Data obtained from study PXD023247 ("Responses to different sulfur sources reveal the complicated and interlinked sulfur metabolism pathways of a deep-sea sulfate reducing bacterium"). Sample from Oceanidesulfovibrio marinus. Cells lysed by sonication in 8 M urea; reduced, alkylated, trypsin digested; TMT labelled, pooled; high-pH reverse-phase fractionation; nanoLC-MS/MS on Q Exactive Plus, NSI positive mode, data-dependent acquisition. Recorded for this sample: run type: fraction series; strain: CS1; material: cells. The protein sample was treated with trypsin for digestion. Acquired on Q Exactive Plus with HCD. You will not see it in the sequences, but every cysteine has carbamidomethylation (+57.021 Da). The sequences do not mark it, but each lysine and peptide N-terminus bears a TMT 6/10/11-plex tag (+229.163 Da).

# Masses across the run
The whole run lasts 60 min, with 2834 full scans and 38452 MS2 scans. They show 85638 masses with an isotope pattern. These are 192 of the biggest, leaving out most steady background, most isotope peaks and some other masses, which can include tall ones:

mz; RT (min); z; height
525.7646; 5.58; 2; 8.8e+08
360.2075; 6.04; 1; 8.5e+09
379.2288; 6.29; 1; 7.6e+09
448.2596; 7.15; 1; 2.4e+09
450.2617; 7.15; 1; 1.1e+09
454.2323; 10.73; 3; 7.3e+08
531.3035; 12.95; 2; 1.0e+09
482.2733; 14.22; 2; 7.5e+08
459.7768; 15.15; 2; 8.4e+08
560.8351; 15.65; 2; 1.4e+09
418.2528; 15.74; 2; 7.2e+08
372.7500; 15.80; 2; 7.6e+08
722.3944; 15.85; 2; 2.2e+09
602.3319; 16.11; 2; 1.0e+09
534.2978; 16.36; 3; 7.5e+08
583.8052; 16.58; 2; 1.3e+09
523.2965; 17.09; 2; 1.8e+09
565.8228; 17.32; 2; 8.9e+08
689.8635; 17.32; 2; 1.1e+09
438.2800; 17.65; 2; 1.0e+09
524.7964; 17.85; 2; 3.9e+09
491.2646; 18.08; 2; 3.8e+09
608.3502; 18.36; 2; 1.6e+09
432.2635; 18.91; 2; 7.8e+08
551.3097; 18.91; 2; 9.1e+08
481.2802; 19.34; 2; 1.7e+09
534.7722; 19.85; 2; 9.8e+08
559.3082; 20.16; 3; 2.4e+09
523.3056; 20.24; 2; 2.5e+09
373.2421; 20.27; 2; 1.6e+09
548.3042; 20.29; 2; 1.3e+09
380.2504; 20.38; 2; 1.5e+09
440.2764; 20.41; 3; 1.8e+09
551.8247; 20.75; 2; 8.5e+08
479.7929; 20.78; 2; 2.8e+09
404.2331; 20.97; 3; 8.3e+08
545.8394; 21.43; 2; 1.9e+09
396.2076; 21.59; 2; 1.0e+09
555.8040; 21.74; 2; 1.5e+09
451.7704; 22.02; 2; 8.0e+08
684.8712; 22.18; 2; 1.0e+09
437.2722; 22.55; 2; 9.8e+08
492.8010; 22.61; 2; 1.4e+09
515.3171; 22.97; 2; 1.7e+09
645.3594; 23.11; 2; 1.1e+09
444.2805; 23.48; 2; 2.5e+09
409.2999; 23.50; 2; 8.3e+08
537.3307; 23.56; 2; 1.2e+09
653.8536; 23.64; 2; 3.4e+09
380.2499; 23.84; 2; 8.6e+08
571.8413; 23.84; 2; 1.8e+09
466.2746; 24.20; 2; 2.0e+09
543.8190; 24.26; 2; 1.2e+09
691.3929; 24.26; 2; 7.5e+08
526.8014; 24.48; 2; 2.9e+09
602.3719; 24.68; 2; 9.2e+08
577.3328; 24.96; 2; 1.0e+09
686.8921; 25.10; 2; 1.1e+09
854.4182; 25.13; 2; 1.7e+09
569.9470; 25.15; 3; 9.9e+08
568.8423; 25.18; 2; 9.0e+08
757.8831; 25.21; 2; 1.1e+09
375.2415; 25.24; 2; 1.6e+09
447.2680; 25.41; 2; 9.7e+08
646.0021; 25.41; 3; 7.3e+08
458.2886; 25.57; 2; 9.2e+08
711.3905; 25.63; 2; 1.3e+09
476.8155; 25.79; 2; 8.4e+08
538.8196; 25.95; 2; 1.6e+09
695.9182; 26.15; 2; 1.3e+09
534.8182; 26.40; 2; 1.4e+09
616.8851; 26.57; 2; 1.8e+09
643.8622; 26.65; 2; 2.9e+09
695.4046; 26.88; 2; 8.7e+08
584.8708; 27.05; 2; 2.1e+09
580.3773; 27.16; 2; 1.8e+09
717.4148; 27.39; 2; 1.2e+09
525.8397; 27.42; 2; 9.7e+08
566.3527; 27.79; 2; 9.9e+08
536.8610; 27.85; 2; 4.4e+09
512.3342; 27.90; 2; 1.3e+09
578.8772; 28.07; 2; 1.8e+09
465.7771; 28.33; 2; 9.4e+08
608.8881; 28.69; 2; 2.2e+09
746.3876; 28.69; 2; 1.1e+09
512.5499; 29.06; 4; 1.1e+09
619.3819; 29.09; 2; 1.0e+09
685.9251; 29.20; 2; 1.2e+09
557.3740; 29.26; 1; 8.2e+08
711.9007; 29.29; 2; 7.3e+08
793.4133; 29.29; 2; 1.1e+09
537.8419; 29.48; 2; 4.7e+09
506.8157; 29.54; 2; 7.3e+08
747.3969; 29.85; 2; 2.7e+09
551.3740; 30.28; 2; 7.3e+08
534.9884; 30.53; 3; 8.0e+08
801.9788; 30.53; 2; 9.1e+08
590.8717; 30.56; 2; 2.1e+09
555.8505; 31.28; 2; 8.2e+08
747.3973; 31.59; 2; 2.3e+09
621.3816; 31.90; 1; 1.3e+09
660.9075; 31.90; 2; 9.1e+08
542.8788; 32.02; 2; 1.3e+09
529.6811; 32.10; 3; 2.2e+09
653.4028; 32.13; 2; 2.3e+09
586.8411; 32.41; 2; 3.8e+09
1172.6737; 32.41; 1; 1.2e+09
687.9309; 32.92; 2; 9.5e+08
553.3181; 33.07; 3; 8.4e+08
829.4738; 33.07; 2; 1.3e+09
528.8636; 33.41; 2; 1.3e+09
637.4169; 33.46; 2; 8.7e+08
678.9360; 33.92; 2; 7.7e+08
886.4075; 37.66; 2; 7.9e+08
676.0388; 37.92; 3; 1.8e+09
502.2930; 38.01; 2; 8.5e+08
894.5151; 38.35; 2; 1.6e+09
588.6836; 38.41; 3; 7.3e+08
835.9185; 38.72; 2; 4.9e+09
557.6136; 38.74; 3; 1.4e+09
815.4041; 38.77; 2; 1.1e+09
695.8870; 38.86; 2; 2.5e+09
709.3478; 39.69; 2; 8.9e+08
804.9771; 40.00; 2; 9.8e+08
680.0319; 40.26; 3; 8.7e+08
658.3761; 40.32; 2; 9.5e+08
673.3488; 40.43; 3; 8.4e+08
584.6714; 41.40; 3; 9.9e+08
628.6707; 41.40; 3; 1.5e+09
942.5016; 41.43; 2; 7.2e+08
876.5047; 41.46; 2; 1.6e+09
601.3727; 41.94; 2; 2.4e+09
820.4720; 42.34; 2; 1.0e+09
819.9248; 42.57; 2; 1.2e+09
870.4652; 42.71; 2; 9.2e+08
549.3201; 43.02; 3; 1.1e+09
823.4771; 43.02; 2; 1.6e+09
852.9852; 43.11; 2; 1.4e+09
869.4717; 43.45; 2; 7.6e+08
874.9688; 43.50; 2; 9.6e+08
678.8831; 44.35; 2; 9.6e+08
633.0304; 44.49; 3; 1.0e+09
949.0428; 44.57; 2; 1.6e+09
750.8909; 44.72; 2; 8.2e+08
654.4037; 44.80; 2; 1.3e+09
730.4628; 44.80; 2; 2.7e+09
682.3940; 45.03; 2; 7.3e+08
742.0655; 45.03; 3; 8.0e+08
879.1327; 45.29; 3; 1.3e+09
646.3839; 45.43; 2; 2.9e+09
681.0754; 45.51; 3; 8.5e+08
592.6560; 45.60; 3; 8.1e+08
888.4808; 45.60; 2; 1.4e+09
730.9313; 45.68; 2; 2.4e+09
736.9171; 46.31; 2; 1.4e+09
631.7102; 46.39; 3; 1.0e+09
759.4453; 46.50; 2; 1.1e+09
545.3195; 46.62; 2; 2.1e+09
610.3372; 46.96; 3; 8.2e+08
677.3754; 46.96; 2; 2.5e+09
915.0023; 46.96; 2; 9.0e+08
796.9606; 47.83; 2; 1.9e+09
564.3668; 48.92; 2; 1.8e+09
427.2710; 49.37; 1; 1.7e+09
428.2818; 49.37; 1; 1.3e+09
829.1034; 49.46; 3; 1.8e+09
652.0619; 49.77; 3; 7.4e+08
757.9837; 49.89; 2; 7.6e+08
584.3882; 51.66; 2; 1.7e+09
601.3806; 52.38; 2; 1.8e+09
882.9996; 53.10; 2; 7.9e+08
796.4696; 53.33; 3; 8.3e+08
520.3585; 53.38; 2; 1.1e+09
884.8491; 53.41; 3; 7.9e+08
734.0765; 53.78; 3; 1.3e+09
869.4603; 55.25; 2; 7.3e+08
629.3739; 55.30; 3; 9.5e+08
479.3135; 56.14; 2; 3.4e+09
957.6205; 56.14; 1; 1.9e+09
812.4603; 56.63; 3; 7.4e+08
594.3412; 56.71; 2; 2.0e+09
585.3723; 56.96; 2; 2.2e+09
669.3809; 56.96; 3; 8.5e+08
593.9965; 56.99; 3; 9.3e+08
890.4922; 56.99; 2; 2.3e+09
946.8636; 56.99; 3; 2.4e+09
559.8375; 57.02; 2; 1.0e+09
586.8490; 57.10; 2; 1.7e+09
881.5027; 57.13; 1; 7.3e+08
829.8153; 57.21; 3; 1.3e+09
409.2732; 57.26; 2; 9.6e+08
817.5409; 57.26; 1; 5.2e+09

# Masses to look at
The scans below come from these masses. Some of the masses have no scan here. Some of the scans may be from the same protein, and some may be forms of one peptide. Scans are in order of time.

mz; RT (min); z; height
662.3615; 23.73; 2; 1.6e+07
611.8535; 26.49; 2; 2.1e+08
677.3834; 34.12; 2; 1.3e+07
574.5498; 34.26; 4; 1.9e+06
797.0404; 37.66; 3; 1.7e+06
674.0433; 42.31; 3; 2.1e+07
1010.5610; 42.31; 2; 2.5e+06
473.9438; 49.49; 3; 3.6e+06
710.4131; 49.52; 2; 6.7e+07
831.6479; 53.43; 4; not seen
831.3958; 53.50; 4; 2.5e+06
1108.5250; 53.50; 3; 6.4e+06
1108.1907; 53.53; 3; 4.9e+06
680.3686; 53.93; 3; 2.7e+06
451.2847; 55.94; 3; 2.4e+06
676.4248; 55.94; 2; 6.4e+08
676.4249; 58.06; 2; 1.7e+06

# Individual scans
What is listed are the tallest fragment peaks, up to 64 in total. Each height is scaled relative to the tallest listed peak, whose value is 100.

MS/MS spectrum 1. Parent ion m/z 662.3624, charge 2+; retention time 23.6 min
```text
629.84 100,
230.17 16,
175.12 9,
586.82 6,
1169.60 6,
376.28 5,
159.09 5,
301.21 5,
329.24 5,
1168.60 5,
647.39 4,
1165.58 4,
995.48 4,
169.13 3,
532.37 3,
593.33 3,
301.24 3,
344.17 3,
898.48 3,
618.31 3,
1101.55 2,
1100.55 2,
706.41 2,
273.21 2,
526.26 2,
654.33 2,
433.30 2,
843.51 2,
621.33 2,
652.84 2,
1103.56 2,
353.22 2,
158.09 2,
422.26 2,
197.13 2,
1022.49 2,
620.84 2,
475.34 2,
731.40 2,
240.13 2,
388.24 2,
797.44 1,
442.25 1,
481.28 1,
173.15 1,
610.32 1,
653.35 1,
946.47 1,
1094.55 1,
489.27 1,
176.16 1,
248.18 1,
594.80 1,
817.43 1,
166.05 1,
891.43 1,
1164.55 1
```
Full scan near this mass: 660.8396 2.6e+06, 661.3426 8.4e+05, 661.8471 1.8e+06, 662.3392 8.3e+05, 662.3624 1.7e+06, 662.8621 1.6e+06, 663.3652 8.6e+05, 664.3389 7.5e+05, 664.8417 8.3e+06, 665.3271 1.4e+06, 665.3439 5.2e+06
Plausible peptides:
1) VCEICGK: very likely, 90%
Peak labels:
```text
629.84 100 [n/a],
230.17 16 [tag ion],
175.12 9 [n/a],
586.82 6 [n/a],
1169.60 6 [n/a],
376.28 5 [y1],
159.09 5 [n/a],
301.21 5 [n/a],
329.24 5 [b1],
1168.60 5 [n/a],
647.39 4 [n/a],
1165.58 4 [n/a],
995.48 4 [y6],
169.13 3 [n/a],
532.37 3 [n/a],
593.33 3 [y3],
301.24 3 [a1],
344.17 3 [n/a],
898.48 3 [n/a],
618.31 3 [b3],
1101.55 2 [n/a],
1100.55 2 [n/a],
706.41 2 [y4],
273.21 2 [n/a],
526.26 2 [n/a],
654.33 2 [n/a],
433.30 2 [y2],
843.51 2 [n/a],
621.33 2 [n/a],
652.84 2 [n/a],
1103.56 2 [n/a],
353.22 2 [n/a],
158.09 2 [n/a],
422.26 2 [n/a],
197.13 2 [n/a],
1022.49 2 [n/a],
620.84 2 [n/a],
475.34 2 [n/a],
731.40 2 [b4],
240.13 2 [n/a],
388.24 2 [n/a],
797.44 1 [n/a],
442.25 1 [n/a],
481.28 1 [n/a],
173.15 1 [n/a],
610.32 1 [n/a],
653.35 1 [p-H2O++],
946.47 1 [n/a],
1094.55 1 [n/a],
489.27 1 [b2],
176.16 1 [n/a],
248.18 1 [n/a],
594.80 1 [n/a],
817.43 1 [n/a],
166.05 1 [n/a],
891.43 1 [b5],
1164.55 1 [n/a]
```

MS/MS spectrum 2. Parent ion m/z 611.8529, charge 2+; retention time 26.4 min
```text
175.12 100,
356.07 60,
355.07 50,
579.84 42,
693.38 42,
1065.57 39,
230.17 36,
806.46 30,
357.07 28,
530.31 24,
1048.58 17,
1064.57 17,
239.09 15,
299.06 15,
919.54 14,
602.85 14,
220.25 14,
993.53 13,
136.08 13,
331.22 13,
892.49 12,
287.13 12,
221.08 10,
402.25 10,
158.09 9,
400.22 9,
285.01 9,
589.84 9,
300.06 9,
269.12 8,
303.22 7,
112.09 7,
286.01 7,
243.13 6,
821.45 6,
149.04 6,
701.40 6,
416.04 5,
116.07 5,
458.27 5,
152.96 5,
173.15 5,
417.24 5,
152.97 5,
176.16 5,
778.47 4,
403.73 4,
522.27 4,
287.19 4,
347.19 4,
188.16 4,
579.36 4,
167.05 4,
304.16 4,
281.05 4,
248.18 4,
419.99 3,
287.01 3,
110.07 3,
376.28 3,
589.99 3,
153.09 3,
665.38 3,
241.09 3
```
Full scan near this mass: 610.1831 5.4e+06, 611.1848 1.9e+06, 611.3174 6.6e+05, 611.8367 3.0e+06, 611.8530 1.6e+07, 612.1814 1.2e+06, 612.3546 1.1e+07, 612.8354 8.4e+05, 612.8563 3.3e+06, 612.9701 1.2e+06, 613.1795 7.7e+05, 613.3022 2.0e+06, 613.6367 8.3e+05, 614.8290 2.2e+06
Plausible peptides:
1) TAQYILER: near certain, 99%
Peak labels:
```text
175.12 100 [y1],
356.07 60 [n/a],
355.07 50 [n/a],
579.84 42 [n/a],
693.38 42 [b4],
1065.57 39 [n/a],
230.17 36 [tag ion],
806.46 30 [b5],
357.07 28 [n/a],
530.31 24 [b3],
1048.58 17 [b7],
1064.57 17 [n/a],
239.09 15 [n/a],
299.06 15 [n/a],
919.54 14 [b6],
602.85 14 [p-H2O++],
220.25 14 [n/a],
993.53 13 [n/a],
136.08 13 [imm Y],
331.22 13 [b1],
892.49 12 [y7],
287.13 12 [y2-NH3],
221.08 10 [n/a],
402.25 10 [b2],
158.09 9 [y1-NH3],
400.22 9 [y3-NH3],
285.01 9 [n/a],
589.84 9 [n/a],
300.06 9 [n/a],
269.12 8 [n/a],
303.22 7 [a1],
112.09 7 [imm R-NH3],
286.01 7 [n/a],
243.13 6 [LE internal],
821.45 6 [y6],
149.04 6 [n/a],
701.40 6 [n/a],
416.04 5 [n/a],
116.07 5 [n/a],
458.27 5 [n/a],
152.96 5 [n/a],
173.15 5 [n/a],
417.24 5 [y3],
152.97 5 [n/a],
176.16 5 [n/a],
778.47 4 [a5],
403.73 4 [n/a],
522.27 4 [n/a],
287.19 4 [n/a],
347.19 4 [n/a],
188.16 4 [n/a],
579.36 4 [n/a],
167.05 4 [n/a],
304.16 4 [y2],
281.05 4 [n/a],
248.18 4 [n/a],
419.99 3 [n/a],
287.01 3 [n/a],
110.07 3 [n/a],
376.28 3 [n/a],
589.99 3 [n/a],
153.09 3 [n/a],
665.38 3 [a4],
241.09 3 [n/a]
```

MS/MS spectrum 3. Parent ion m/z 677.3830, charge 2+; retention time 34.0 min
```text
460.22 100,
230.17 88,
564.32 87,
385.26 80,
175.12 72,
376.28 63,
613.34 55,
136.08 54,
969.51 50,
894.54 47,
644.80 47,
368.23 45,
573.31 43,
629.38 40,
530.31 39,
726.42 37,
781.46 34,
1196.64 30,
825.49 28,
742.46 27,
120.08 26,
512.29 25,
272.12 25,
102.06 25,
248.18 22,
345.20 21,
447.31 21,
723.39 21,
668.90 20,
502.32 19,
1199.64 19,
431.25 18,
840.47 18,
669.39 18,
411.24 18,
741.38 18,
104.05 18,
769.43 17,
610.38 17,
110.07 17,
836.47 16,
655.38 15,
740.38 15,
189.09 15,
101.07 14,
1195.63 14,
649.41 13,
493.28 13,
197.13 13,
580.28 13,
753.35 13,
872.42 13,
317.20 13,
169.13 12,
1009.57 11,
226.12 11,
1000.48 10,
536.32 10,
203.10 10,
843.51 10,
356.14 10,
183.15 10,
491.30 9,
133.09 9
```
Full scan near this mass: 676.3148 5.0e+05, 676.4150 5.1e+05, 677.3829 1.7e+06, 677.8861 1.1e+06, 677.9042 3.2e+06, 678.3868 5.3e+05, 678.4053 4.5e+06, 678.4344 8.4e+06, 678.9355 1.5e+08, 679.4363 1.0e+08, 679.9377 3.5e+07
Plausible peptides:
1) DDLPVAEPLR: near certain, 99%
Peak labels:
```text
460.22 100 [b2],
230.17 88 [tag ion],
564.32 87 [n/a],
385.26 80 [y3],
175.12 72 [y1],
376.28 63 [n/a],
613.34 55 [n/a],
136.08 54 [n/a],
969.51 50 [b7],
894.54 47 [y8],
644.80 47 [n/a],
368.23 45 [y3-NH3],
573.31 43 [b3],
629.38 40 [n/a],
530.31 39 [n/a],
726.42 37 [n/a],
781.46 34 [y7],
1196.64 30 [n/a],
825.49 28 [n/a],
742.46 27 [n/a],
120.08 26 [n/a],
512.29 25 [n/a],
272.12 25 [n/a],
102.06 25 [imm E],
248.18 22 [n/a],
345.20 21 [b1],
447.31 21 [n/a],
723.39 21 [n/a],
668.90 20 [n/a],
502.32 19 [n/a],
1199.64 19 [n/a],
431.25 18 [n/a],
840.47 18 [b6],
669.39 18 [n/a],
411.24 18 [n/a],
741.38 18 [n/a],
104.05 18 [n/a],
769.43 17 [b5],
610.38 17 [n/a],
110.07 17 [n/a],
836.47 16 [n/a],
655.38 15 [n/a],
740.38 15 [n/a],
189.09 15 [n/a],
101.07 14 [n/a],
1195.63 14 [n/a],
649.41 13 [n/a],
493.28 13 [n/a],
197.13 13 [n/a],
580.28 13 [n/a],
753.35 13 [n/a],
872.42 13 [n/a],
317.20 13 [a1],
169.13 12 [n/a],
1009.57 11 [y9],
226.12 11 [n/a],
1000.48 10 [n/a],
536.32 10 [n/a],
203.10 10 [n/a],
843.51 10 [n/a],
356.14 10 [n/a],
183.15 10 [n/a],
491.30 9 [n/a],
133.09 9 [n/a]
```

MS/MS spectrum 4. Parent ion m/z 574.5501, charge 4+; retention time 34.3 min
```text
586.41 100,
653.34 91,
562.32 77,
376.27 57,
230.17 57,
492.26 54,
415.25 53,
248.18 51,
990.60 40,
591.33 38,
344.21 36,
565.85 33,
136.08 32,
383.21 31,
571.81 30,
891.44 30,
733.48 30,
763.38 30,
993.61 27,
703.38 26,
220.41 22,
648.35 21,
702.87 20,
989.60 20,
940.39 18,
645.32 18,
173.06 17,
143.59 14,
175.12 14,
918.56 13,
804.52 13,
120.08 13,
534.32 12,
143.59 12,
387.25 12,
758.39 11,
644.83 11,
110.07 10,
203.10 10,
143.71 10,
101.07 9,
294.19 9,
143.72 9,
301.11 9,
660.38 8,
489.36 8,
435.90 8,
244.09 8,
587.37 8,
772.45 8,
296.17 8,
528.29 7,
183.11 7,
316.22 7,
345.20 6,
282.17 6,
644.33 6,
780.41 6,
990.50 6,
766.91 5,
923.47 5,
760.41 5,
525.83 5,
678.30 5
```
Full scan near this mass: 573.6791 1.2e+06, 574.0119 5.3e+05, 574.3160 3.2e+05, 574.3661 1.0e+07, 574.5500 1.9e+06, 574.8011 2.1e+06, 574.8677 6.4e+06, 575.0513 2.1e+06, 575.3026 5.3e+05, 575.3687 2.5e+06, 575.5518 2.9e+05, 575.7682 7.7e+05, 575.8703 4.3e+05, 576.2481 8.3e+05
Plausible peptides: none found

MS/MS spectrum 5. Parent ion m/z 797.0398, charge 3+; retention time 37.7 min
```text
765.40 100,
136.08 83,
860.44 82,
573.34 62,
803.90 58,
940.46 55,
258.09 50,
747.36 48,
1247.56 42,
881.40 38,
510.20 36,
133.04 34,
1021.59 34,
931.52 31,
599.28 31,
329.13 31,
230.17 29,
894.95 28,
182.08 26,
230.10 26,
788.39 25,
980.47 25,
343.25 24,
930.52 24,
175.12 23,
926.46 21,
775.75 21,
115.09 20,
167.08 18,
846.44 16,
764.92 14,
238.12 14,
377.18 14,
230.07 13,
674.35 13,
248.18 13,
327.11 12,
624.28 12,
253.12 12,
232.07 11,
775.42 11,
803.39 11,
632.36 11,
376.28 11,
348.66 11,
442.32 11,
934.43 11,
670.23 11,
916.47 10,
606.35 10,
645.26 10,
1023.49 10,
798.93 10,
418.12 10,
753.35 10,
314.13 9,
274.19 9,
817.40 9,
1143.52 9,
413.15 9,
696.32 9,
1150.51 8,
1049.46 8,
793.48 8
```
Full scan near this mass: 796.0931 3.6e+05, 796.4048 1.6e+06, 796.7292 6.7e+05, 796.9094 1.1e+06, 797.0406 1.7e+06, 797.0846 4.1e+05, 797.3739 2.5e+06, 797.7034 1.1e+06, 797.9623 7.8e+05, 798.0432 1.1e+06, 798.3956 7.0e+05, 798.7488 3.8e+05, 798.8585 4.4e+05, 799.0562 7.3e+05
Plausible peptides:
1) IASGEYEQDRDIICPCAY: very likely, 90%
Peak labels:
```text
765.40 100 [n/a],
136.08 83 [imm Y],
860.44 82 [b13++],
573.34 62 [n/a],
803.90 58 [b12++],
940.46 55 [b14++],
258.09 50 [n/a],
747.36 48 [b11++],
1247.56 42 [n/a],
881.40 38 [n/a],
510.20 36 [y4],
133.04 34 [imm C(cam)],
1021.59 34 [n/a],
931.52 31 [n/a],
599.28 31 [n/a],
329.13 31 [PCA internal],
230.17 29 [tag ion],
894.95 28 [n/a],
182.08 26 [y1],
230.10 26 [n/a],
788.39 25 [n/a],
980.47 25 [b15-NH3++],
343.25 24 [b1],
930.52 24 [n/a],
175.12 23 [n/a],
926.46 21 [n/a],
775.75 21 [n/a],
115.09 20 [n/a],
167.08 18 [n/a],
846.44 16 [n/a],
764.92 14 [n/a],
238.12 14 [n/a],
377.18 14 [n/a],
230.07 13 [n/a],
674.35 13 [n/a],
248.18 13 [n/a],
327.11 12 [n/a],
624.28 12 [n/a],
253.12 12 [y2],
232.07 11 [n/a],
775.42 11 [n/a],
803.39 11 [n/a],
632.36 11 [n/a],
376.28 11 [n/a],
348.66 11 [n/a],
442.32 11 [n/a],
934.43 11 [n/a],
670.23 11 [y5],
916.47 10 [n/a],
606.35 10 [n/a],
645.26 10 [n/a],
1023.49 10 [n/a],
798.93 10 [n/a],
418.12 10 [CPC internal],
753.35 10 [n/a],
314.13 9 [n/a],
274.19 9 [n/a],
817.40 9 [n/a],
1143.52 9 [n/a],
413.15 9 [y3],
696.32 9 [n/a],
1150.51 8 [y9-NH3],
1049.46 8 [n/a],
793.48 8 [n/a]
```

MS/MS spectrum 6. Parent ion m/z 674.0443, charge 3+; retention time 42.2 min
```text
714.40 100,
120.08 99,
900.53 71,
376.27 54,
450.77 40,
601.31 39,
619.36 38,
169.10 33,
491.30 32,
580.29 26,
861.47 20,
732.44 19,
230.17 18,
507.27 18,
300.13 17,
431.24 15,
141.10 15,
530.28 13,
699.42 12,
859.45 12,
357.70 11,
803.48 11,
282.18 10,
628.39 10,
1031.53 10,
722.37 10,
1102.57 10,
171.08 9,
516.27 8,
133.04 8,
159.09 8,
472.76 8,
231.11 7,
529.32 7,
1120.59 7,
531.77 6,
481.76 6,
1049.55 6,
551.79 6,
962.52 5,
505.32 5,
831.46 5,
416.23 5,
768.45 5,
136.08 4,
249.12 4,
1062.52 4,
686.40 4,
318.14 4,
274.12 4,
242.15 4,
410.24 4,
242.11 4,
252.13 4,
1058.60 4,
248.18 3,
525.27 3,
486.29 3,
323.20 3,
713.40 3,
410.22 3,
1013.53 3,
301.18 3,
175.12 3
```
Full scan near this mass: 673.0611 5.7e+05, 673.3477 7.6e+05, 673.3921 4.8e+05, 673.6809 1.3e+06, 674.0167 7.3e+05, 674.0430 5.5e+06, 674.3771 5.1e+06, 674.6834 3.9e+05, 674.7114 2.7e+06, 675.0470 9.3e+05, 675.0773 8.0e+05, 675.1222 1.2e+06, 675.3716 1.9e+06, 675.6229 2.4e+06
Plausible peptides:
1) NADAIFTSAPALQDK: near certain, 99%
Peak labels:
```text
714.40 100 [b5],
120.08 99 [imm F],
900.53 71 [y6],
376.27 54 [y1],
450.77 40 [y6++],
601.31 39 [b4],
619.36 38 [y3],
169.10 33 [AP internal],
491.30 32 [y2],
580.29 26 [n/a],
861.47 20 [b6],
732.44 19 [y4],
230.17 18 [tag ion],
507.27 18 [n/a],
300.13 17 [n/a],
431.24 15 [n/a],
141.10 15 [AP-CO internal],
530.28 13 [b3],
699.42 12 [n/a],
859.45 12 [n/a],
357.70 11 [n/a],
803.48 11 [y5],
282.18 10 [PAL internal],
628.39 10 [n/a],
1031.53 10 [b8-H2O],
722.37 10 [n/a],
1102.57 10 [b9-H2O],
171.08 9 [n/a],
516.27 8 [n/a],
133.04 8 [n/a],
159.09 8 [n/a],
472.76 8 [n/a],
231.11 7 [FT-H2O internal],
529.32 7 [n/a],
1120.59 7 [b9],
531.77 6 [n/a],
481.76 6 [n/a],
1049.55 6 [b8],
551.79 6 [n/a],
962.52 5 [b7],
505.32 5 [n/a],
831.46 5 [n/a],
416.23 5 [n/a],
768.45 5 [n/a],
136.08 4 [n/a],
249.12 4 [FT internal],
1062.52 4 [n/a],
686.40 4 [a5],
318.14 4 [n/a],
274.12 4 [n/a],
242.15 4 [LQ internal],
410.24 4 [n/a],
242.11 4 [n/a],
252.13 4 [n/a],
1058.60 4 [y8],
248.18 3 [n/a],
525.27 3 [PALQD internal],
486.29 3 [y7++],
323.20 3 [n/a],
713.40 3 [n/a],
410.22 3 [n/a],
1013.53 3 [n/a],
301.18 3 [y3-H2O++],
175.12 3 [n/a]
```
Probably mixed in: ADLVACPPGWGCEK (3+, m/z 673.35): b2 416.23, y2 505.32, b3 529.32, b4 628.39, b5 699.42, y4 722.37, b6 859.45, y7 1062.52

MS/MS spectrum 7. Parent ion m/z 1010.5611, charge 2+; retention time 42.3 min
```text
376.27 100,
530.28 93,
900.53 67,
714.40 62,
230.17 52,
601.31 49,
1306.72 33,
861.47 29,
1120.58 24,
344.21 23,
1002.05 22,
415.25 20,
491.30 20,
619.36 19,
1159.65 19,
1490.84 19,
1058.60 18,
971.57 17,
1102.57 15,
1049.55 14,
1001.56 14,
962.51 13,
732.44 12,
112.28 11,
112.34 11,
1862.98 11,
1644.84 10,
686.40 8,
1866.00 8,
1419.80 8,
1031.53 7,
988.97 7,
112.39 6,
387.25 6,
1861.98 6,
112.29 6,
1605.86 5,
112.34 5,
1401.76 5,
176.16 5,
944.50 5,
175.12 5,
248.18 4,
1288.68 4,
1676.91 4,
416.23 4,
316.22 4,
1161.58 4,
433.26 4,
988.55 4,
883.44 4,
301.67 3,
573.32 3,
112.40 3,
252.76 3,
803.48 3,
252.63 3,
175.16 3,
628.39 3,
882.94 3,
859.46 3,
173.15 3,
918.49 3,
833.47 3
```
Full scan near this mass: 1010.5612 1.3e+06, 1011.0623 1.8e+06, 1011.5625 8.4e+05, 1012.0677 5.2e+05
Same neutral mass as scan 6, in a different charge state and at about the same time. Recurring here: scan 6's b9, y1, y2, y3, y4, y5, y6 and y8.
Plausible peptides:
1) NADAIFTSAPALQDK: near certain, 99%
Peak labels:
```text
376.27 100 [y1],
530.28 93 [b3],
900.53 67 [y6],
714.40 62 [b5],
230.17 52 [tag ion],
601.31 49 [b4],
1306.72 33 [y10],
861.47 29 [b6],
1120.58 24 [b9],
344.21 23 [b1],
1002.05 22 [p-NH3++],
415.25 20 [b2],
491.30 20 [y2],
619.36 19 [y3],
1159.65 19 [y9],
1490.84 19 [y12],
1058.60 18 [y8],
971.57 17 [y7],
1102.57 15 [b9-H2O],
1049.55 14 [b8],
1001.56 14 [p-H2O++],
962.51 13 [b7],
732.44 12 [y4],
112.28 11 [n/a],
112.34 11 [n/a],
1862.98 11 [n/a],
1644.84 10 [b14],
686.40 8 [a5],
1866.00 8 [n/a],
1419.80 8 [y11],
1031.53 7 [b8-H2O],
988.97 7 [n/a],
112.39 6 [n/a],
387.25 6 [a2],
1861.98 6 [n/a],
112.29 6 [n/a],
1605.86 5 [y13],
112.34 5 [n/a],
1401.76 5 [b12],
176.16 5 [n/a],
944.50 5 [b7-H2O],
175.12 5 [n/a],
248.18 4 [n/a],
1288.68 4 [n/a],
1676.91 4 [y14],
416.23 4 [n/a],
316.22 4 [a1],
1161.58 4 [n/a],
433.26 4 [n/a],
988.55 4 [n/a],
883.44 4 [n/a],
301.67 3 [n/a],
573.32 3 [a4],
112.40 3 [n/a],
252.76 3 [n/a],
803.48 3 [y5],
252.63 3 [n/a],
175.16 3 [n/a],
628.39 3 [n/a],
882.94 3 [n/a],
859.46 3 [n/a],
173.15 3 [n/a],
918.49 3 [n/a],
833.47 3 [a6]
```

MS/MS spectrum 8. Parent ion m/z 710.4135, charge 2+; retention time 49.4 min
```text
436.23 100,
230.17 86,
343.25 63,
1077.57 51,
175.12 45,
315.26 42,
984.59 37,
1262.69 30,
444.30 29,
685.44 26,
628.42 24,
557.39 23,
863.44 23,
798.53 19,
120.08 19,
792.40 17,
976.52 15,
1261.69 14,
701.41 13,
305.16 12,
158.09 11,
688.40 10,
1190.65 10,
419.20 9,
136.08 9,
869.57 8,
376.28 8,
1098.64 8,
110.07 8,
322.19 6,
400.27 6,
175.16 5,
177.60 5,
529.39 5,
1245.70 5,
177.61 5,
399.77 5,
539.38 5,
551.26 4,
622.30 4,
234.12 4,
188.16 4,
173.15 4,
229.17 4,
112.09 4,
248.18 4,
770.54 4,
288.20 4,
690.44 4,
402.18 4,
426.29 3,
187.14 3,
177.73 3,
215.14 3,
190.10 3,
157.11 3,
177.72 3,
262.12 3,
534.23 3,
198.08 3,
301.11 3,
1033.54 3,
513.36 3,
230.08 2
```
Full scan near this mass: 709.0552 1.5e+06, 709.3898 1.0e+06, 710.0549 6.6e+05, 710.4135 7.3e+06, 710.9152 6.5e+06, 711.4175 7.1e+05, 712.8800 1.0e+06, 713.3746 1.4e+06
Plausible peptides:
1) ITLAGLADNFR: near certain, 99%
Peak labels:
```text
436.23 100 [y3],
230.17 86 [tag ion],
343.25 63 [b1],
1077.57 51 [y10],
175.12 45 [y1],
315.26 42 [a1],
984.59 37 [b8],
1262.69 30 [n/a],
444.30 29 [b2],
685.44 26 [b5],
628.42 24 [b4],
557.39 23 [b3],
863.44 23 [y8],
798.53 19 [b6],
120.08 19 [imm F],
792.40 17 [y7],
976.52 15 [y9],
1261.69 14 [n/a],
701.41 13 [p-H2O++],
305.16 12 [y2-NH3],
158.09 11 [y1-NH3],
688.40 10 [n/a],
1190.65 10 [n/a],
419.20 9 [y3-NH3],
136.08 9 [n/a],
869.57 8 [b7],
376.28 8 [n/a],
1098.64 8 [b9],
110.07 8 [n/a],
322.19 6 [y2],
400.27 6 [n/a],
175.16 5 [n/a],
177.60 5 [n/a],
529.39 5 [a3],
1245.70 5 [b10],
177.61 5 [n/a],
399.77 5 [n/a],
539.38 5 [b3-H2O],
551.26 4 [y4],
622.30 4 [y5],
234.12 4 [NF-CO internal],
188.16 4 [n/a],
173.15 4 [n/a],
229.17 4 [n/a],
112.09 4 [imm R-NH3],
248.18 4 [n/a],
770.54 4 [a6],
288.20 4 [n/a],
690.44 4 [n/a],
402.18 4 [n/a],
426.29 3 [b2-H2O],
187.14 3 [TL-CO internal],
177.73 3 [n/a],
215.14 3 [TL internal],
190.10 3 [n/a],
157.11 3 [y1-H2O],
177.72 3 [n/a],
262.12 3 [NF internal],
534.23 3 [y4-NH3],
198.08 3 [n/a],
301.11 3 [ADN internal],
1033.54 3 [n/a],
513.36 3 [n/a],
230.08 2 [DN internal]
```

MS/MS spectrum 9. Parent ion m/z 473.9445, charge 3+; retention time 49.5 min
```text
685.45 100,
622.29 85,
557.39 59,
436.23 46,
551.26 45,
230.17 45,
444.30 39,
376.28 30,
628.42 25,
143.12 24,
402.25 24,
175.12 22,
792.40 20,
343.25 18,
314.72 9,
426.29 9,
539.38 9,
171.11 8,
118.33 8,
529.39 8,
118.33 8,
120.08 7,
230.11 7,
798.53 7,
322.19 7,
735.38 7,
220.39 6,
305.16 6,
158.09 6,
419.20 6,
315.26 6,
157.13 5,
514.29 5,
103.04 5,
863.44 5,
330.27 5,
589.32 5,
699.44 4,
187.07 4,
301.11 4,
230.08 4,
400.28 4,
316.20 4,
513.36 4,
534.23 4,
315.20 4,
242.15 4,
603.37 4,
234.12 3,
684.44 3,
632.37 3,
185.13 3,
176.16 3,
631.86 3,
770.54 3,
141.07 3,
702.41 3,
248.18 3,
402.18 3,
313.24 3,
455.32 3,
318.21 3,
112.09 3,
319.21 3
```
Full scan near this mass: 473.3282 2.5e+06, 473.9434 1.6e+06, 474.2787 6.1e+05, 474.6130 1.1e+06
Same neutral mass as scan 8, at another charge and at about the same time. Shared peaks include scan 8's b6, y1, y2, y3, y4, y5, y7 and y8.
Plausible peptides:
1) ITLAGLADNFR: near certain, 99%
Peak labels:
```text
685.45 100 [b5],
622.29 85 [y5],
557.39 59 [b3],
436.23 46 [y3],
551.26 45 [y4],
230.17 45 [tag ion],
444.30 39 [b2],
376.28 30 [n/a],
628.42 25 [b4],
143.12 24 [GL-CO internal],
402.25 24 [n/a],
175.12 22 [y1],
792.40 20 [y7],
343.25 18 [b1],
314.72 9 [n/a],
426.29 9 [b2-H2O],
539.38 9 [b3-H2O],
171.11 8 [GL internal],
118.33 8 [n/a],
529.39 8 [a3],
118.33 8 [n/a],
120.08 7 [imm F],
230.11 7 [n/a],
798.53 7 [b6],
322.19 7 [y2],
735.38 7 [y6],
220.39 6 [n/a],
305.16 6 [y2-NH3],
158.09 6 [y1-NH3],
419.20 6 [y3-NH3],
315.26 6 [a1],
157.13 5 [LA-CO internal],
514.29 5 [n/a],
103.04 5 [n/a],
863.44 5 [y8],
330.27 5 [n/a],
589.32 5 [n/a],
699.44 4 [n/a],
187.07 4 [AD internal],
301.11 4 [ADN internal],
230.08 4 [DN internal],
400.28 4 [n/a],
316.20 4 [n/a],
513.36 4 [n/a],
534.23 4 [y4-NH3],
315.20 4 [n/a],
242.15 4 [LAG internal],
603.37 4 [n/a],
234.12 3 [n/a],
684.44 3 [n/a],
632.37 3 [n/a],
185.13 3 [LA internal],
176.16 3 [n/a],
631.86 3 [n/a],
770.54 3 [a6],
141.07 3 [n/a],
702.41 3 [n/a],
248.18 3 [n/a],
402.18 3 [n/a],
313.24 3 [n/a],
455.32 3 [n/a],
318.21 3 [n/a],
112.09 3 [imm R-NH3],
319.21 3 [n/a]
```

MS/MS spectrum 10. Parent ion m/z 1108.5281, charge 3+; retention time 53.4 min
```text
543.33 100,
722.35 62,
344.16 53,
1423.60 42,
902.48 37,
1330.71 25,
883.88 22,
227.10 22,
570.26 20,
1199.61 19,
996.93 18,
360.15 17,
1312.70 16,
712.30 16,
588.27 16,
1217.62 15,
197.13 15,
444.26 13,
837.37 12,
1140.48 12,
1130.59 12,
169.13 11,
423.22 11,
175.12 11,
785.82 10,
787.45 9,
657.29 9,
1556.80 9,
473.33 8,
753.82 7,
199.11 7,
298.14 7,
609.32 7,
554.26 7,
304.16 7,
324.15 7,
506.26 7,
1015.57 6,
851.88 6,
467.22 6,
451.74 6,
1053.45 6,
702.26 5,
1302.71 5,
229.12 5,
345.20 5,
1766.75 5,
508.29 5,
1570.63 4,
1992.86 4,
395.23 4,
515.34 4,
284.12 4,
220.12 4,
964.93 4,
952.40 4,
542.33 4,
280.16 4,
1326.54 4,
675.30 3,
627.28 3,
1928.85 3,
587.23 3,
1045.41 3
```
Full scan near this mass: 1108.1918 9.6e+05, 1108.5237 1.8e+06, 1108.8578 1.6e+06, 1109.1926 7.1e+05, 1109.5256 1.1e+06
Plausible peptides:
1) DVVPFDLDSLPEPVM(+15.99)PGESTDDPASYER selected as M+1: near certain, 99%
Peak labels:
```text
543.33 100 [b3],
722.35 62 [y6],
344.16 53 [PVM(+15.99) internal],
1423.60 42 [y13],
902.48 37 [b6],
1330.71 25 [b10],
883.88 22 [y16++],
227.10 22 [PE internal],
570.26 20 [PEPVM(+15.99) internal],
1199.61 19 [b9-H2O],
996.93 18 [y18++],
360.15 17 [PFD internal],
1312.70 16 [b10-H2O],
712.30 16 [y13++],
588.27 16 [PFDLD internal],
1217.62 15 [b9],
197.13 15 [VP internal],
444.26 13 [b2],
837.37 12 [y7],
1140.48 12 [y10],
1130.59 12 [b8],
169.13 11 [VP-CO internal],
423.22 11 [PEPV internal],
175.12 11 [y1],
785.82 10 [y14++],
787.45 9 [b5],
657.29 9 [n/a],
1556.80 9 [b12],
473.33 8 [n/a],
753.82 7 [y14-CH4SO++],
199.11 7 [PE-CO internal],
298.14 7 [n/a],
609.32 7 [n/a],
554.26 7 [y4],
304.16 7 [y2],
324.15 7 [PEP internal],
506.26 7 [n/a],
1015.57 6 [b7],
851.88 6 [y16-CH4SO++],
467.22 6 [y3],
451.74 6 [n/a],
1053.45 6 [y9],
702.26 5 [n/a],
1302.71 5 [a10],
229.12 5 [DL internal],
345.20 5 [b1],
1766.75 5 [y16],
508.29 5 [n/a],
1570.63 4 [y14],
1992.86 4 [y18],
395.23 4 [n/a],
515.34 4 [a3],
284.12 4 [PGE internal],
220.12 4 [n/a],
964.93 4 [y18-CH4SO++],
952.40 4 [y8],
542.33 4 [n/a],
280.16 4 [n/a],
1326.54 4 [y12],
675.30 3 [PFDLDS internal],
627.28 3 [PVM(+15.99)PGE internal],
1928.85 3 [y18-CH4SO],
587.23 3 [PGESTD internal],
1045.41 3 [n/a]
```

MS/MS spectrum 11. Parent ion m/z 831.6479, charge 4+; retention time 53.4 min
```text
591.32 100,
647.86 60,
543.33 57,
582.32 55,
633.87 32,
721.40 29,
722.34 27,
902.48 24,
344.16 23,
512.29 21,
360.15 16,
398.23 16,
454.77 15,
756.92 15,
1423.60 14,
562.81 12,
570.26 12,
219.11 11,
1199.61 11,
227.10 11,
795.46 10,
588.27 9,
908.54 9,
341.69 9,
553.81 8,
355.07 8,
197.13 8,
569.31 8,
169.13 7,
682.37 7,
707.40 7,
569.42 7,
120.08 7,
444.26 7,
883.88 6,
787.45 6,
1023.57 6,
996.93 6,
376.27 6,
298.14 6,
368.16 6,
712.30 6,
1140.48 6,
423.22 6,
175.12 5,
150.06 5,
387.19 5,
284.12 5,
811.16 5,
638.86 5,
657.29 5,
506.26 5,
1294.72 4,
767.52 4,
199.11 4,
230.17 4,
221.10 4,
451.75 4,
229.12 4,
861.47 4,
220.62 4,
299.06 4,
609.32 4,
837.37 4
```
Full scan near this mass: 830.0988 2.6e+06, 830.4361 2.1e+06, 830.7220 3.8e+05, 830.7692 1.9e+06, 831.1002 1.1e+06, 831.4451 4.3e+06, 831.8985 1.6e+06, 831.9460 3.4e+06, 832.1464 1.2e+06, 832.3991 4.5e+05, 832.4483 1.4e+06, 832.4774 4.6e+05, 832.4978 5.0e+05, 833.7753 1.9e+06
Plausible peptides:
1) DVVPFDLDSLPEPVM(+15.99)PGESTDDPASYER selected as M+1: very likely, 90%
Peak labels:
```text
591.32 100 [n/a],
647.86 60 [n/a],
543.33 57 [b3],
582.32 55 [n/a],
633.87 32 [n/a],
721.40 29 [n/a],
722.34 27 [y6],
902.48 24 [b6],
344.16 23 [PVM(+15.99) internal],
512.29 21 [n/a],
360.15 16 [PFD internal],
398.23 16 [n/a],
454.77 15 [n/a],
756.92 15 [n/a],
1423.60 14 [y13],
562.81 12 [n/a],
570.26 12 [PEPVM(+15.99) internal],
219.11 11 [n/a],
1199.61 11 [b9-H2O],
227.10 11 [n/a],
795.46 10 [n/a],
588.27 9 [PFDLD internal],
908.54 9 [n/a],
341.69 9 [n/a],
553.81 8 [n/a],
355.07 8 [n/a],
197.13 8 [n/a],
569.31 8 [n/a],
169.13 7 [n/a],
682.37 7 [n/a],
707.40 7 [n/a],
569.42 7 [n/a],
120.08 7 [imm F],
444.26 7 [b2],
883.88 6 [y16++],
787.45 6 [b5],
1023.57 6 [n/a],
996.93 6 [y18++],
376.27 6 [n/a],
298.14 6 [n/a],
368.16 6 [n/a],
712.30 6 [y13++],
1140.48 6 [y10],
423.22 6 [PEPV internal],
175.12 5 [y1],
150.06 5 [n/a],
387.19 5 [n/a],
284.12 5 [PGE internal],
811.16 5 [n/a],
638.86 5 [n/a],
657.29 5 [n/a],
506.26 5 [n/a],
1294.72 4 [n/a],
767.52 4 [n/a],
199.11 4 [n/a],
230.17 4 [tag ion],
221.10 4 [n/a],
451.75 4 [n/a],
229.12 4 [n/a],
861.47 4 [n/a],
220.62 4 [n/a],
299.06 4 [n/a],
609.32 4 [n/a],
837.37 4 [y7]
```

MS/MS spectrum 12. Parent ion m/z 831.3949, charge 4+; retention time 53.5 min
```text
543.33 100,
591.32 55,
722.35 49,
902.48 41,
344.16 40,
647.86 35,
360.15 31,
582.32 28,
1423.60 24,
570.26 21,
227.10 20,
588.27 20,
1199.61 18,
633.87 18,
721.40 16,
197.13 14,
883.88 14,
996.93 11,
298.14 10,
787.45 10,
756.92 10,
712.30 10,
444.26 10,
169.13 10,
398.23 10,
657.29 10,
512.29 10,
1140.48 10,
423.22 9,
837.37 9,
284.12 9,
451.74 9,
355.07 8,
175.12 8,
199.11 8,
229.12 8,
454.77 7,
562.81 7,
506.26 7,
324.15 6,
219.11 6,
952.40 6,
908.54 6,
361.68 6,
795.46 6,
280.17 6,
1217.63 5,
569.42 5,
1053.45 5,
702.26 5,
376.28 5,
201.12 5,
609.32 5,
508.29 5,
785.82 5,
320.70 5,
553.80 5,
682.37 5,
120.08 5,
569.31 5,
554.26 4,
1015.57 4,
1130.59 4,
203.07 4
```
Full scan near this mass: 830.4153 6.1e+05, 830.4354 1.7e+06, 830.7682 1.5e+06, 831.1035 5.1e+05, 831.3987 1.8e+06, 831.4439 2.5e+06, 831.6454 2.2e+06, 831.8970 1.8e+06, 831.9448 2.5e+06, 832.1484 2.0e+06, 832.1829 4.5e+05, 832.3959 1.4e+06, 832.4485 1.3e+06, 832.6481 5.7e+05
Plausible peptides:
1) DVVPFDLDSLPEPVM(+15.99)PGESTDDPASYER: near certain, 99%
Peak labels:
```text
543.33 100 [b3],
591.32 55 [n/a],
722.35 49 [y6],
902.48 41 [b6],
344.16 40 [PVM(+15.99) internal],
647.86 35 [n/a],
360.15 31 [PFD internal],
582.32 28 [n/a],
1423.60 24 [y13],
570.26 21 [PEPVM(+15.99) internal],
227.10 20 [PE internal],
588.27 20 [PFDLD internal],
1199.61 18 [b9-H2O],
633.87 18 [n/a],
721.40 16 [n/a],
197.13 14 [VP internal],
883.88 14 [y16++],
996.93 11 [y18++],
298.14 10 [n/a],
787.45 10 [b5],
756.92 10 [n/a],
712.30 10 [y13++],
444.26 10 [b2],
169.13 10 [VP-CO internal],
398.23 10 [n/a],
657.29 10 [n/a],
512.29 10 [n/a],
1140.48 10 [y10],
423.22 9 [PEPV internal],
837.37 9 [y7],
284.12 9 [PGE internal],
451.74 9 [n/a],
355.07 8 [n/a],
175.12 8 [y1],
199.11 8 [PE-CO internal],
229.12 8 [DL internal],
454.77 7 [n/a],
562.81 7 [n/a],
506.26 7 [n/a],
324.15 6 [PEP internal],
219.11 6 [n/a],
952.40 6 [y8],
908.54 6 [n/a],
361.68 6 [y6++],
795.46 6 [n/a],
280.17 6 [n/a],
1217.63 5 [b9],
569.42 5 [n/a],
1053.45 5 [y9],
702.26 5 [n/a],
376.28 5 [n/a],
201.12 5 [SL internal],
609.32 5 [n/a],
508.29 5 [n/a],
785.82 5 [y14++],
320.70 5 [n/a],
553.80 5 [n/a],
682.37 5 [n/a],
120.08 5 [imm F],
569.31 5 [n/a],
554.26 4 [y4],
1015.57 4 [b7],
1130.59 4 [b8],
203.07 4 [DS internal]
```

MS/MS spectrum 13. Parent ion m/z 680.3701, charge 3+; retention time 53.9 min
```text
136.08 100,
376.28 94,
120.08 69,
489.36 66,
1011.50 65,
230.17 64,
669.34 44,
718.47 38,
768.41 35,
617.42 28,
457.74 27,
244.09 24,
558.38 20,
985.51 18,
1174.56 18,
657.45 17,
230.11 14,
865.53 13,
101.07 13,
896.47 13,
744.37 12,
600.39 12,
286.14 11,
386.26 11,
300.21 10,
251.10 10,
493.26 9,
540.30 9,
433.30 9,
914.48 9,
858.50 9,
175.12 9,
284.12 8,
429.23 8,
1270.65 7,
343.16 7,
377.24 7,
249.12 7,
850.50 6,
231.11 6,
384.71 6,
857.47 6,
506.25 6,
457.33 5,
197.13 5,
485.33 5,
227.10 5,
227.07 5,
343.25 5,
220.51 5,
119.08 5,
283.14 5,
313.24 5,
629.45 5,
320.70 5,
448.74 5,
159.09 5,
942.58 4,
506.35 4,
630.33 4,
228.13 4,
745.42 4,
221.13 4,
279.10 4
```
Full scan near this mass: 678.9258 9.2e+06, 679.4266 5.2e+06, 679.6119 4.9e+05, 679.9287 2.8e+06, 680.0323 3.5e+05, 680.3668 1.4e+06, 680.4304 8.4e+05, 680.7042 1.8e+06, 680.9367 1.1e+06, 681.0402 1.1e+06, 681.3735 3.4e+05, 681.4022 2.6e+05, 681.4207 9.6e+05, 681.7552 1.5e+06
Plausible peptides:
1) FYEVQDYFTQLK: near certain, 99%
Peak labels:
```text
136.08 100 [imm Y],
376.28 94 [y1],
120.08 69 [imm F],
489.36 66 [y2],
1011.50 65 [b6],
230.17 64 [tag ion],
669.34 44 [b3],
718.47 38 [y4],
768.41 35 [b4],
617.42 28 [y3],
457.74 27 [n/a],
244.09 24 [QD internal],
558.38 20 [n/a],
985.51 18 [n/a],
1174.56 18 [b7],
657.45 17 [n/a],
230.11 14 [TQ internal],
865.53 13 [y5],
101.07 13 [imm Q],
896.47 13 [b5],
744.37 12 [n/a],
600.39 12 [y3-NH3],
286.14 11 [n/a],
386.26 11 [n/a],
300.21 10 [n/a],
251.10 10 [DY-CO internal],
493.26 9 [n/a],
540.30 9 [b2],
433.30 9 [n/a],
914.48 9 [n/a],
858.50 9 [n/a],
175.12 9 [n/a],
284.12 8 [n/a],
429.23 8 [n/a],
1270.65 7 [n/a],
343.16 7 [VQD internal],
377.24 7 [b1],
249.12 7 [FT internal],
850.50 6 [n/a],
231.11 6 [FT-H2O internal],
384.71 6 [n/a],
857.47 6 [n/a],
506.25 6 [n/a],
457.33 5 [n/a],
197.13 5 [n/a],
485.33 5 [n/a],
227.10 5 [n/a],
227.07 5 [n/a],
343.25 5 [n/a],
220.51 5 [n/a],
119.08 5 [n/a],
283.14 5 [n/a],
313.24 5 [n/a],
629.45 5 [n/a],
320.70 5 [n/a],
448.74 5 [n/a],
159.09 5 [n/a],
942.58 4 [n/a],
506.35 4 [n/a],
630.33 4 [n/a],
228.13 4 [VQ internal],
745.42 4 [n/a],
221.13 4 [FT-CO internal],
279.10 4 [DY internal]
```

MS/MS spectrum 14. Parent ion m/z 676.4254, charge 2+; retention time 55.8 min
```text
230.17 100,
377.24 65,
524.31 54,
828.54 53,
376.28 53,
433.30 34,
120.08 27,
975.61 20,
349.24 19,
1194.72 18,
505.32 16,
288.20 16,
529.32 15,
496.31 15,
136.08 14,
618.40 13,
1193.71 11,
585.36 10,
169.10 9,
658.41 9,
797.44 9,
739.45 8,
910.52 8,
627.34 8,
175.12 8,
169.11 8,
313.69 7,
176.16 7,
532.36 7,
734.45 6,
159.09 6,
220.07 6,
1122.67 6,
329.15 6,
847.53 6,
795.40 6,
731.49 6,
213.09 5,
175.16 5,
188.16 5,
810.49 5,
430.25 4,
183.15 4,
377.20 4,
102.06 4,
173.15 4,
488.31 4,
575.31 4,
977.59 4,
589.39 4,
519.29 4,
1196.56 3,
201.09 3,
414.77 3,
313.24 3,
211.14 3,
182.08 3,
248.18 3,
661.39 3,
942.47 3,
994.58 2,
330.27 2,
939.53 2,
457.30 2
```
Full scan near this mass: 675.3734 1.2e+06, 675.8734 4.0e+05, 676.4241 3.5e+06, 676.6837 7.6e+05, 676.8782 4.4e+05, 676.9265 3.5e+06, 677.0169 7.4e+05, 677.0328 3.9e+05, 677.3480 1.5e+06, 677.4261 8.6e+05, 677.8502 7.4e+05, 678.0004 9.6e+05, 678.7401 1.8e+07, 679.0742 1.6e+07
Plausible peptides:
1) FFPLLEK: near certain, 99%
Peak labels:
```text
230.17 100 [tag ion],
377.24 65 [b1],
524.31 54 [b2],
828.54 53 [y5],
376.28 53 [y1],
433.30 34 [n/a],
120.08 27 [imm F],
975.61 20 [y6],
349.24 19 [a1],
1194.72 18 [n/a],
505.32 16 [y2],
288.20 16 [n/a],
529.32 15 [n/a],
496.31 15 [a2],
136.08 14 [n/a],
618.40 13 [y3],
1193.71 11 [n/a],
585.36 10 [n/a],
169.10 9 [n/a],
658.41 9 [n/a],
797.44 9 [n/a],
739.45 8 [n/a],
910.52 8 [n/a],
627.34 8 [n/a],
175.12 8 [n/a],
169.11 8 [n/a],
313.69 7 [n/a],
176.16 7 [n/a],
532.36 7 [n/a],
734.45 6 [b4],
159.09 6 [n/a],
220.07 6 [n/a],
1122.67 6 [n/a],
329.15 6 [n/a],
847.53 6 [b5],
795.40 6 [n/a],
731.49 6 [y4],
213.09 5 [n/a],
175.16 5 [n/a],
188.16 5 [n/a],
810.49 5 [n/a],
430.25 4 [n/a],
183.15 4 [PL-CO internal],
377.20 4 [n/a],
102.06 4 [imm E],
173.15 4 [n/a],
488.31 4 [y6++],
575.31 4 [n/a],
977.59 4 [n/a],
589.39 4 [n/a],
519.29 4 [n/a],
1196.56 3 [n/a],
201.09 3 [n/a],
414.77 3 [y5++],
313.24 3 [n/a],
211.14 3 [PL internal],
182.08 3 [n/a],
248.18 3 [n/a],
661.39 3 [n/a],
942.47 3 [n/a],
994.58 2 [n/a],
330.27 2 [n/a],
939.53 2 [n/a],
457.30 2 [n/a]
```

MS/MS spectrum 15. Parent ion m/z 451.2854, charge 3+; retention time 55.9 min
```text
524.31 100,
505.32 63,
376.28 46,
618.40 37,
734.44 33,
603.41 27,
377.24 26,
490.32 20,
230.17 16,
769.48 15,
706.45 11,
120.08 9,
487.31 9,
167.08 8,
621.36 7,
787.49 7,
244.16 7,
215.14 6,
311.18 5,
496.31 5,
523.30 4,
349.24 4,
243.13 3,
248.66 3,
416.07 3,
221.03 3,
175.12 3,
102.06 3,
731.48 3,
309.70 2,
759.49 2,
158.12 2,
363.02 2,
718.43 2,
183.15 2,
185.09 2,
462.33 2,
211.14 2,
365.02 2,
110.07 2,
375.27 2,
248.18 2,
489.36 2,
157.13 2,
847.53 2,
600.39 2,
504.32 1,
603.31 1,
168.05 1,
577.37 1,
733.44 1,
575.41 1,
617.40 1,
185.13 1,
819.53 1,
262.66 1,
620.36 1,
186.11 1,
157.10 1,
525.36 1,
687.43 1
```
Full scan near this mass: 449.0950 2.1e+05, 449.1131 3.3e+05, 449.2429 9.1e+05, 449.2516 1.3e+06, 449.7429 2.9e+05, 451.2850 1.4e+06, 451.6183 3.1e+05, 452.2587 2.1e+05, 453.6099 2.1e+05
The same neutral mass as scan 14, at another charge and at about the same time. Shared peaks include scan 14's b1, b2, b4, b5, y1, y2, y3 and y4.
Plausible peptides:
1) FFPLLEK: near certain, 99%
Peak labels:
```text
524.31 100 [b2],
505.32 63 [y2],
376.28 46 [y1],
618.40 37 [y3],
734.44 33 [b4],
603.41 27 [n/a],
377.24 26 [b1],
490.32 20 [n/a],
230.17 16 [tag ion],
769.48 15 [n/a],
706.45 11 [a4],
120.08 9 [imm F],
487.31 9 [y2-H2O],
167.08 8 [n/a],
621.36 7 [b3],
787.49 7 [n/a],
244.16 7 [y2-H2O++],
215.14 6 [LE-CO internal],
311.18 5 [n/a],
496.31 5 [a2],
523.30 4 [n/a],
349.24 4 [a1],
243.13 3 [LE internal],
248.66 3 [n/a],
416.07 3 [n/a],
221.03 3 [n/a],
175.12 3 [n/a],
102.06 3 [imm E],
731.48 3 [y4],
309.70 2 [y3++],
759.49 2 [n/a],
158.12 2 [n/a],
363.02 2 [n/a],
718.43 2 [n/a],
183.15 2 [PL-CO internal],
185.09 2 [n/a],
462.33 2 [n/a],
211.14 2 [PL internal],
365.02 2 [n/a],
110.07 2 [n/a],
375.27 2 [n/a],
248.18 2 [n/a],
489.36 2 [n/a],
157.13 2 [n/a],
847.53 2 [b5],
600.39 2 [y3-H2O],
504.32 1 [n/a],
603.31 1 [n/a],
168.05 1 [n/a],
577.37 1 [n/a],
733.44 1 [n/a],
575.41 1 [n/a],
617.40 1 [n/a],
185.13 1 [n/a],
819.53 1 [a5],
262.66 1 [n/a],
620.36 1 [n/a],
186.11 1 [n/a],
157.10 1 [n/a],
525.36 1 [n/a],
687.43 1 [n/a]
```

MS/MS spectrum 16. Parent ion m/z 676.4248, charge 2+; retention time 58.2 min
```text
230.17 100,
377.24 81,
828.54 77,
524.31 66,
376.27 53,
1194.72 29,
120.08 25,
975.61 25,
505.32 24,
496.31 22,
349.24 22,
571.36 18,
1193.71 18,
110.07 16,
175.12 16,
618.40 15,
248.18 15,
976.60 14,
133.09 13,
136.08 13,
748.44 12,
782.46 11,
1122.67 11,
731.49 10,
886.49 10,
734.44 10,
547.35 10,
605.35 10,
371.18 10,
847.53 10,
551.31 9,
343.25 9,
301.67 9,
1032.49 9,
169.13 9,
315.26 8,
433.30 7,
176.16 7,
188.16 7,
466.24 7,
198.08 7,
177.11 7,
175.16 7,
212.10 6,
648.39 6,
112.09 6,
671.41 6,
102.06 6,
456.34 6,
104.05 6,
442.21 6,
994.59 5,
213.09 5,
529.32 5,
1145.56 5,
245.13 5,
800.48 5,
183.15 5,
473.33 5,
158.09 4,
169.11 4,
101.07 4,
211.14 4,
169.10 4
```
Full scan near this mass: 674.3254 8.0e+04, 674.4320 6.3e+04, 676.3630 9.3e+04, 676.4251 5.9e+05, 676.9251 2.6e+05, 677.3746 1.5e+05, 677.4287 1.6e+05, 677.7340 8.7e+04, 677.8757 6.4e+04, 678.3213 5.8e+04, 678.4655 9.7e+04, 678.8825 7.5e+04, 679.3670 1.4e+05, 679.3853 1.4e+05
The same neutral mass as scan 15, at another charge, but 2 min later. The peaks in common include scan 15's b1, b2, b4, b5, y1, y2, y3 and y4.
Plausible peptides:
1) FFPLLEK: near certain, 99%
Peak labels:
```text
230.17 100 [tag ion],
377.24 81 [b1],
828.54 77 [y5],
524.31 66 [b2],
376.27 53 [y1],
1194.72 29 [n/a],
120.08 25 [imm F],
975.61 25 [y6],
505.32 24 [y2],
496.31 22 [a2],
349.24 22 [a1],
571.36 18 [n/a],
1193.71 18 [n/a],
110.07 16 [n/a],
175.12 16 [n/a],
618.40 15 [y3],
248.18 15 [n/a],
976.60 14 [n/a],
133.09 13 [n/a],
136.08 13 [n/a],
748.44 12 [n/a],
782.46 11 [n/a],
1122.67 11 [n/a],
731.49 10 [y4],
886.49 10 [n/a],
734.44 10 [b4],
547.35 10 [n/a],
605.35 10 [n/a],
371.18 10 [n/a],
847.53 10 [b5],
551.31 9 [n/a],
343.25 9 [n/a],
301.67 9 [n/a],
1032.49 9 [n/a],
169.13 9 [n/a],
315.26 8 [n/a],
433.30 7 [n/a],
176.16 7 [n/a],
188.16 7 [n/a],
466.24 7 [n/a],
198.08 7 [n/a],
177.11 7 [n/a],
175.16 7 [n/a],
212.10 6 [n/a],
648.39 6 [n/a],
112.09 6 [n/a],
671.41 6 [n/a],
102.06 6 [imm E],
456.34 6 [n/a],
104.05 6 [n/a],
442.21 6 [n/a],
994.59 5 [n/a],
213.09 5 [n/a],
529.32 5 [n/a],
1145.56 5 [n/a],
245.13 5 [FP internal],
800.48 5 [n/a],
183.15 5 [PL-CO internal],
473.33 5 [n/a],
158.09 4 [n/a],
169.11 4 [n/a],
101.07 4 [n/a],
211.14 4 [PL internal],
169.10 4 [n/a]
```

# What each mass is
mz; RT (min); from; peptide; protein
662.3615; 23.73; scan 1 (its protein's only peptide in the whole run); VCEICGK; rpmB (rests on one peptide)
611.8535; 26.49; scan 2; TAQYILER; 2-oxoacid:acceptor oxidoreductase subunit alpha (A0ABX6NB06)
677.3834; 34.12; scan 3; DDLPVAEPLR; Glycosyltransferase family 1 protein (A0ABX6NJI3)
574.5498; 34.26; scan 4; unknown; -
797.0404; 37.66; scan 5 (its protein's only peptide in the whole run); IASGEYEQDRDIICPCAY; ferredoxin:thioredoxin reductase (A0ABX6NL08) (rests on one peptide)
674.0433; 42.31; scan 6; NADAIFTSAPALQDK; Glycosyltransferase family 1 protein (A0ABX6NJI3)
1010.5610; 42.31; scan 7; NADAIFTSAPALQDK; Glycosyltransferase family 1 protein (A0ABX6NJI3)
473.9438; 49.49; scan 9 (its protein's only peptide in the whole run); ITLAGLADNFR; Response regulator (A0A6P1ZLK6) (rests on one peptide)
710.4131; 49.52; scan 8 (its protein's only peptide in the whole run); ITLAGLADNFR; Response regulator (A0A6P1ZLK6) (rests on one peptide)
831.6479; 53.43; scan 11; DVVPFDLDSLPEPVM(+15.99)PGESTDDPASYER selected as M+1; 2-oxoacid:acceptor oxidoreductase subunit alpha (A0ABX6NB06)
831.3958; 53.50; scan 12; DVVPFDLDSLPEPVM(+15.99)PGESTDDPASYER; 2-oxoacid:acceptor oxidoreductase subunit alpha (A0ABX6NB06)
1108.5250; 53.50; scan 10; DVVPFDLDSLPEPVM(+15.99)PGESTDDPASYER selected as M+1; 2-oxoacid:acceptor oxidoreductase subunit alpha (A0ABX6NB06)
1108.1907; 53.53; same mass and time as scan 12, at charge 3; DVVPFDLDSLPEPVM(+15.99)PGESTDDPASYER; 2-oxoacid:acceptor oxidoreductase subunit alpha (A0ABX6NB06)
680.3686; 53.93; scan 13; FYEVQDYFTQLK; C4-dicarboxylate ABC transporter substrate-binding protein (A0A6P1ZK02)
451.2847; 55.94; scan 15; FFPLLEK; C4-dicarboxylate ABC transporter substrate-binding protein (A0A6P1ZK02)
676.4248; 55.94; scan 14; FFPLLEK; C4-dicarboxylate ABC transporter substrate-binding protein (A0A6P1ZK02)
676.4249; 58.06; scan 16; FFPLLEK; C4-dicarboxylate ABC transporter substrate-binding protein (A0A6P1ZK02)

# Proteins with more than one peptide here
- Scans 2, 10, 11 and 12: 2 peptides of 2-oxoacid:acceptor oxidoreductase subunit alpha (E8L03_01995, A0ABX6NB06). These scans cover residues 365-392 and 552-559 of its 561 residues.
- Scans 3, 6 and 7: 2 peptides of Glycosyltransferase family 1 protein (E8L03_13040, A0ABX6NJI3). These scans cover residues 175-189 and 215-224 of its 400 residues.
- Scans 13, 14, 15 and 16: 2 peptides of C4-dicarboxylate ABC transporter substrate-binding protein (DQK91_04470, A0A6P1ZK02). These scans cover residues 132-138 and 226-237 of its 349 residues.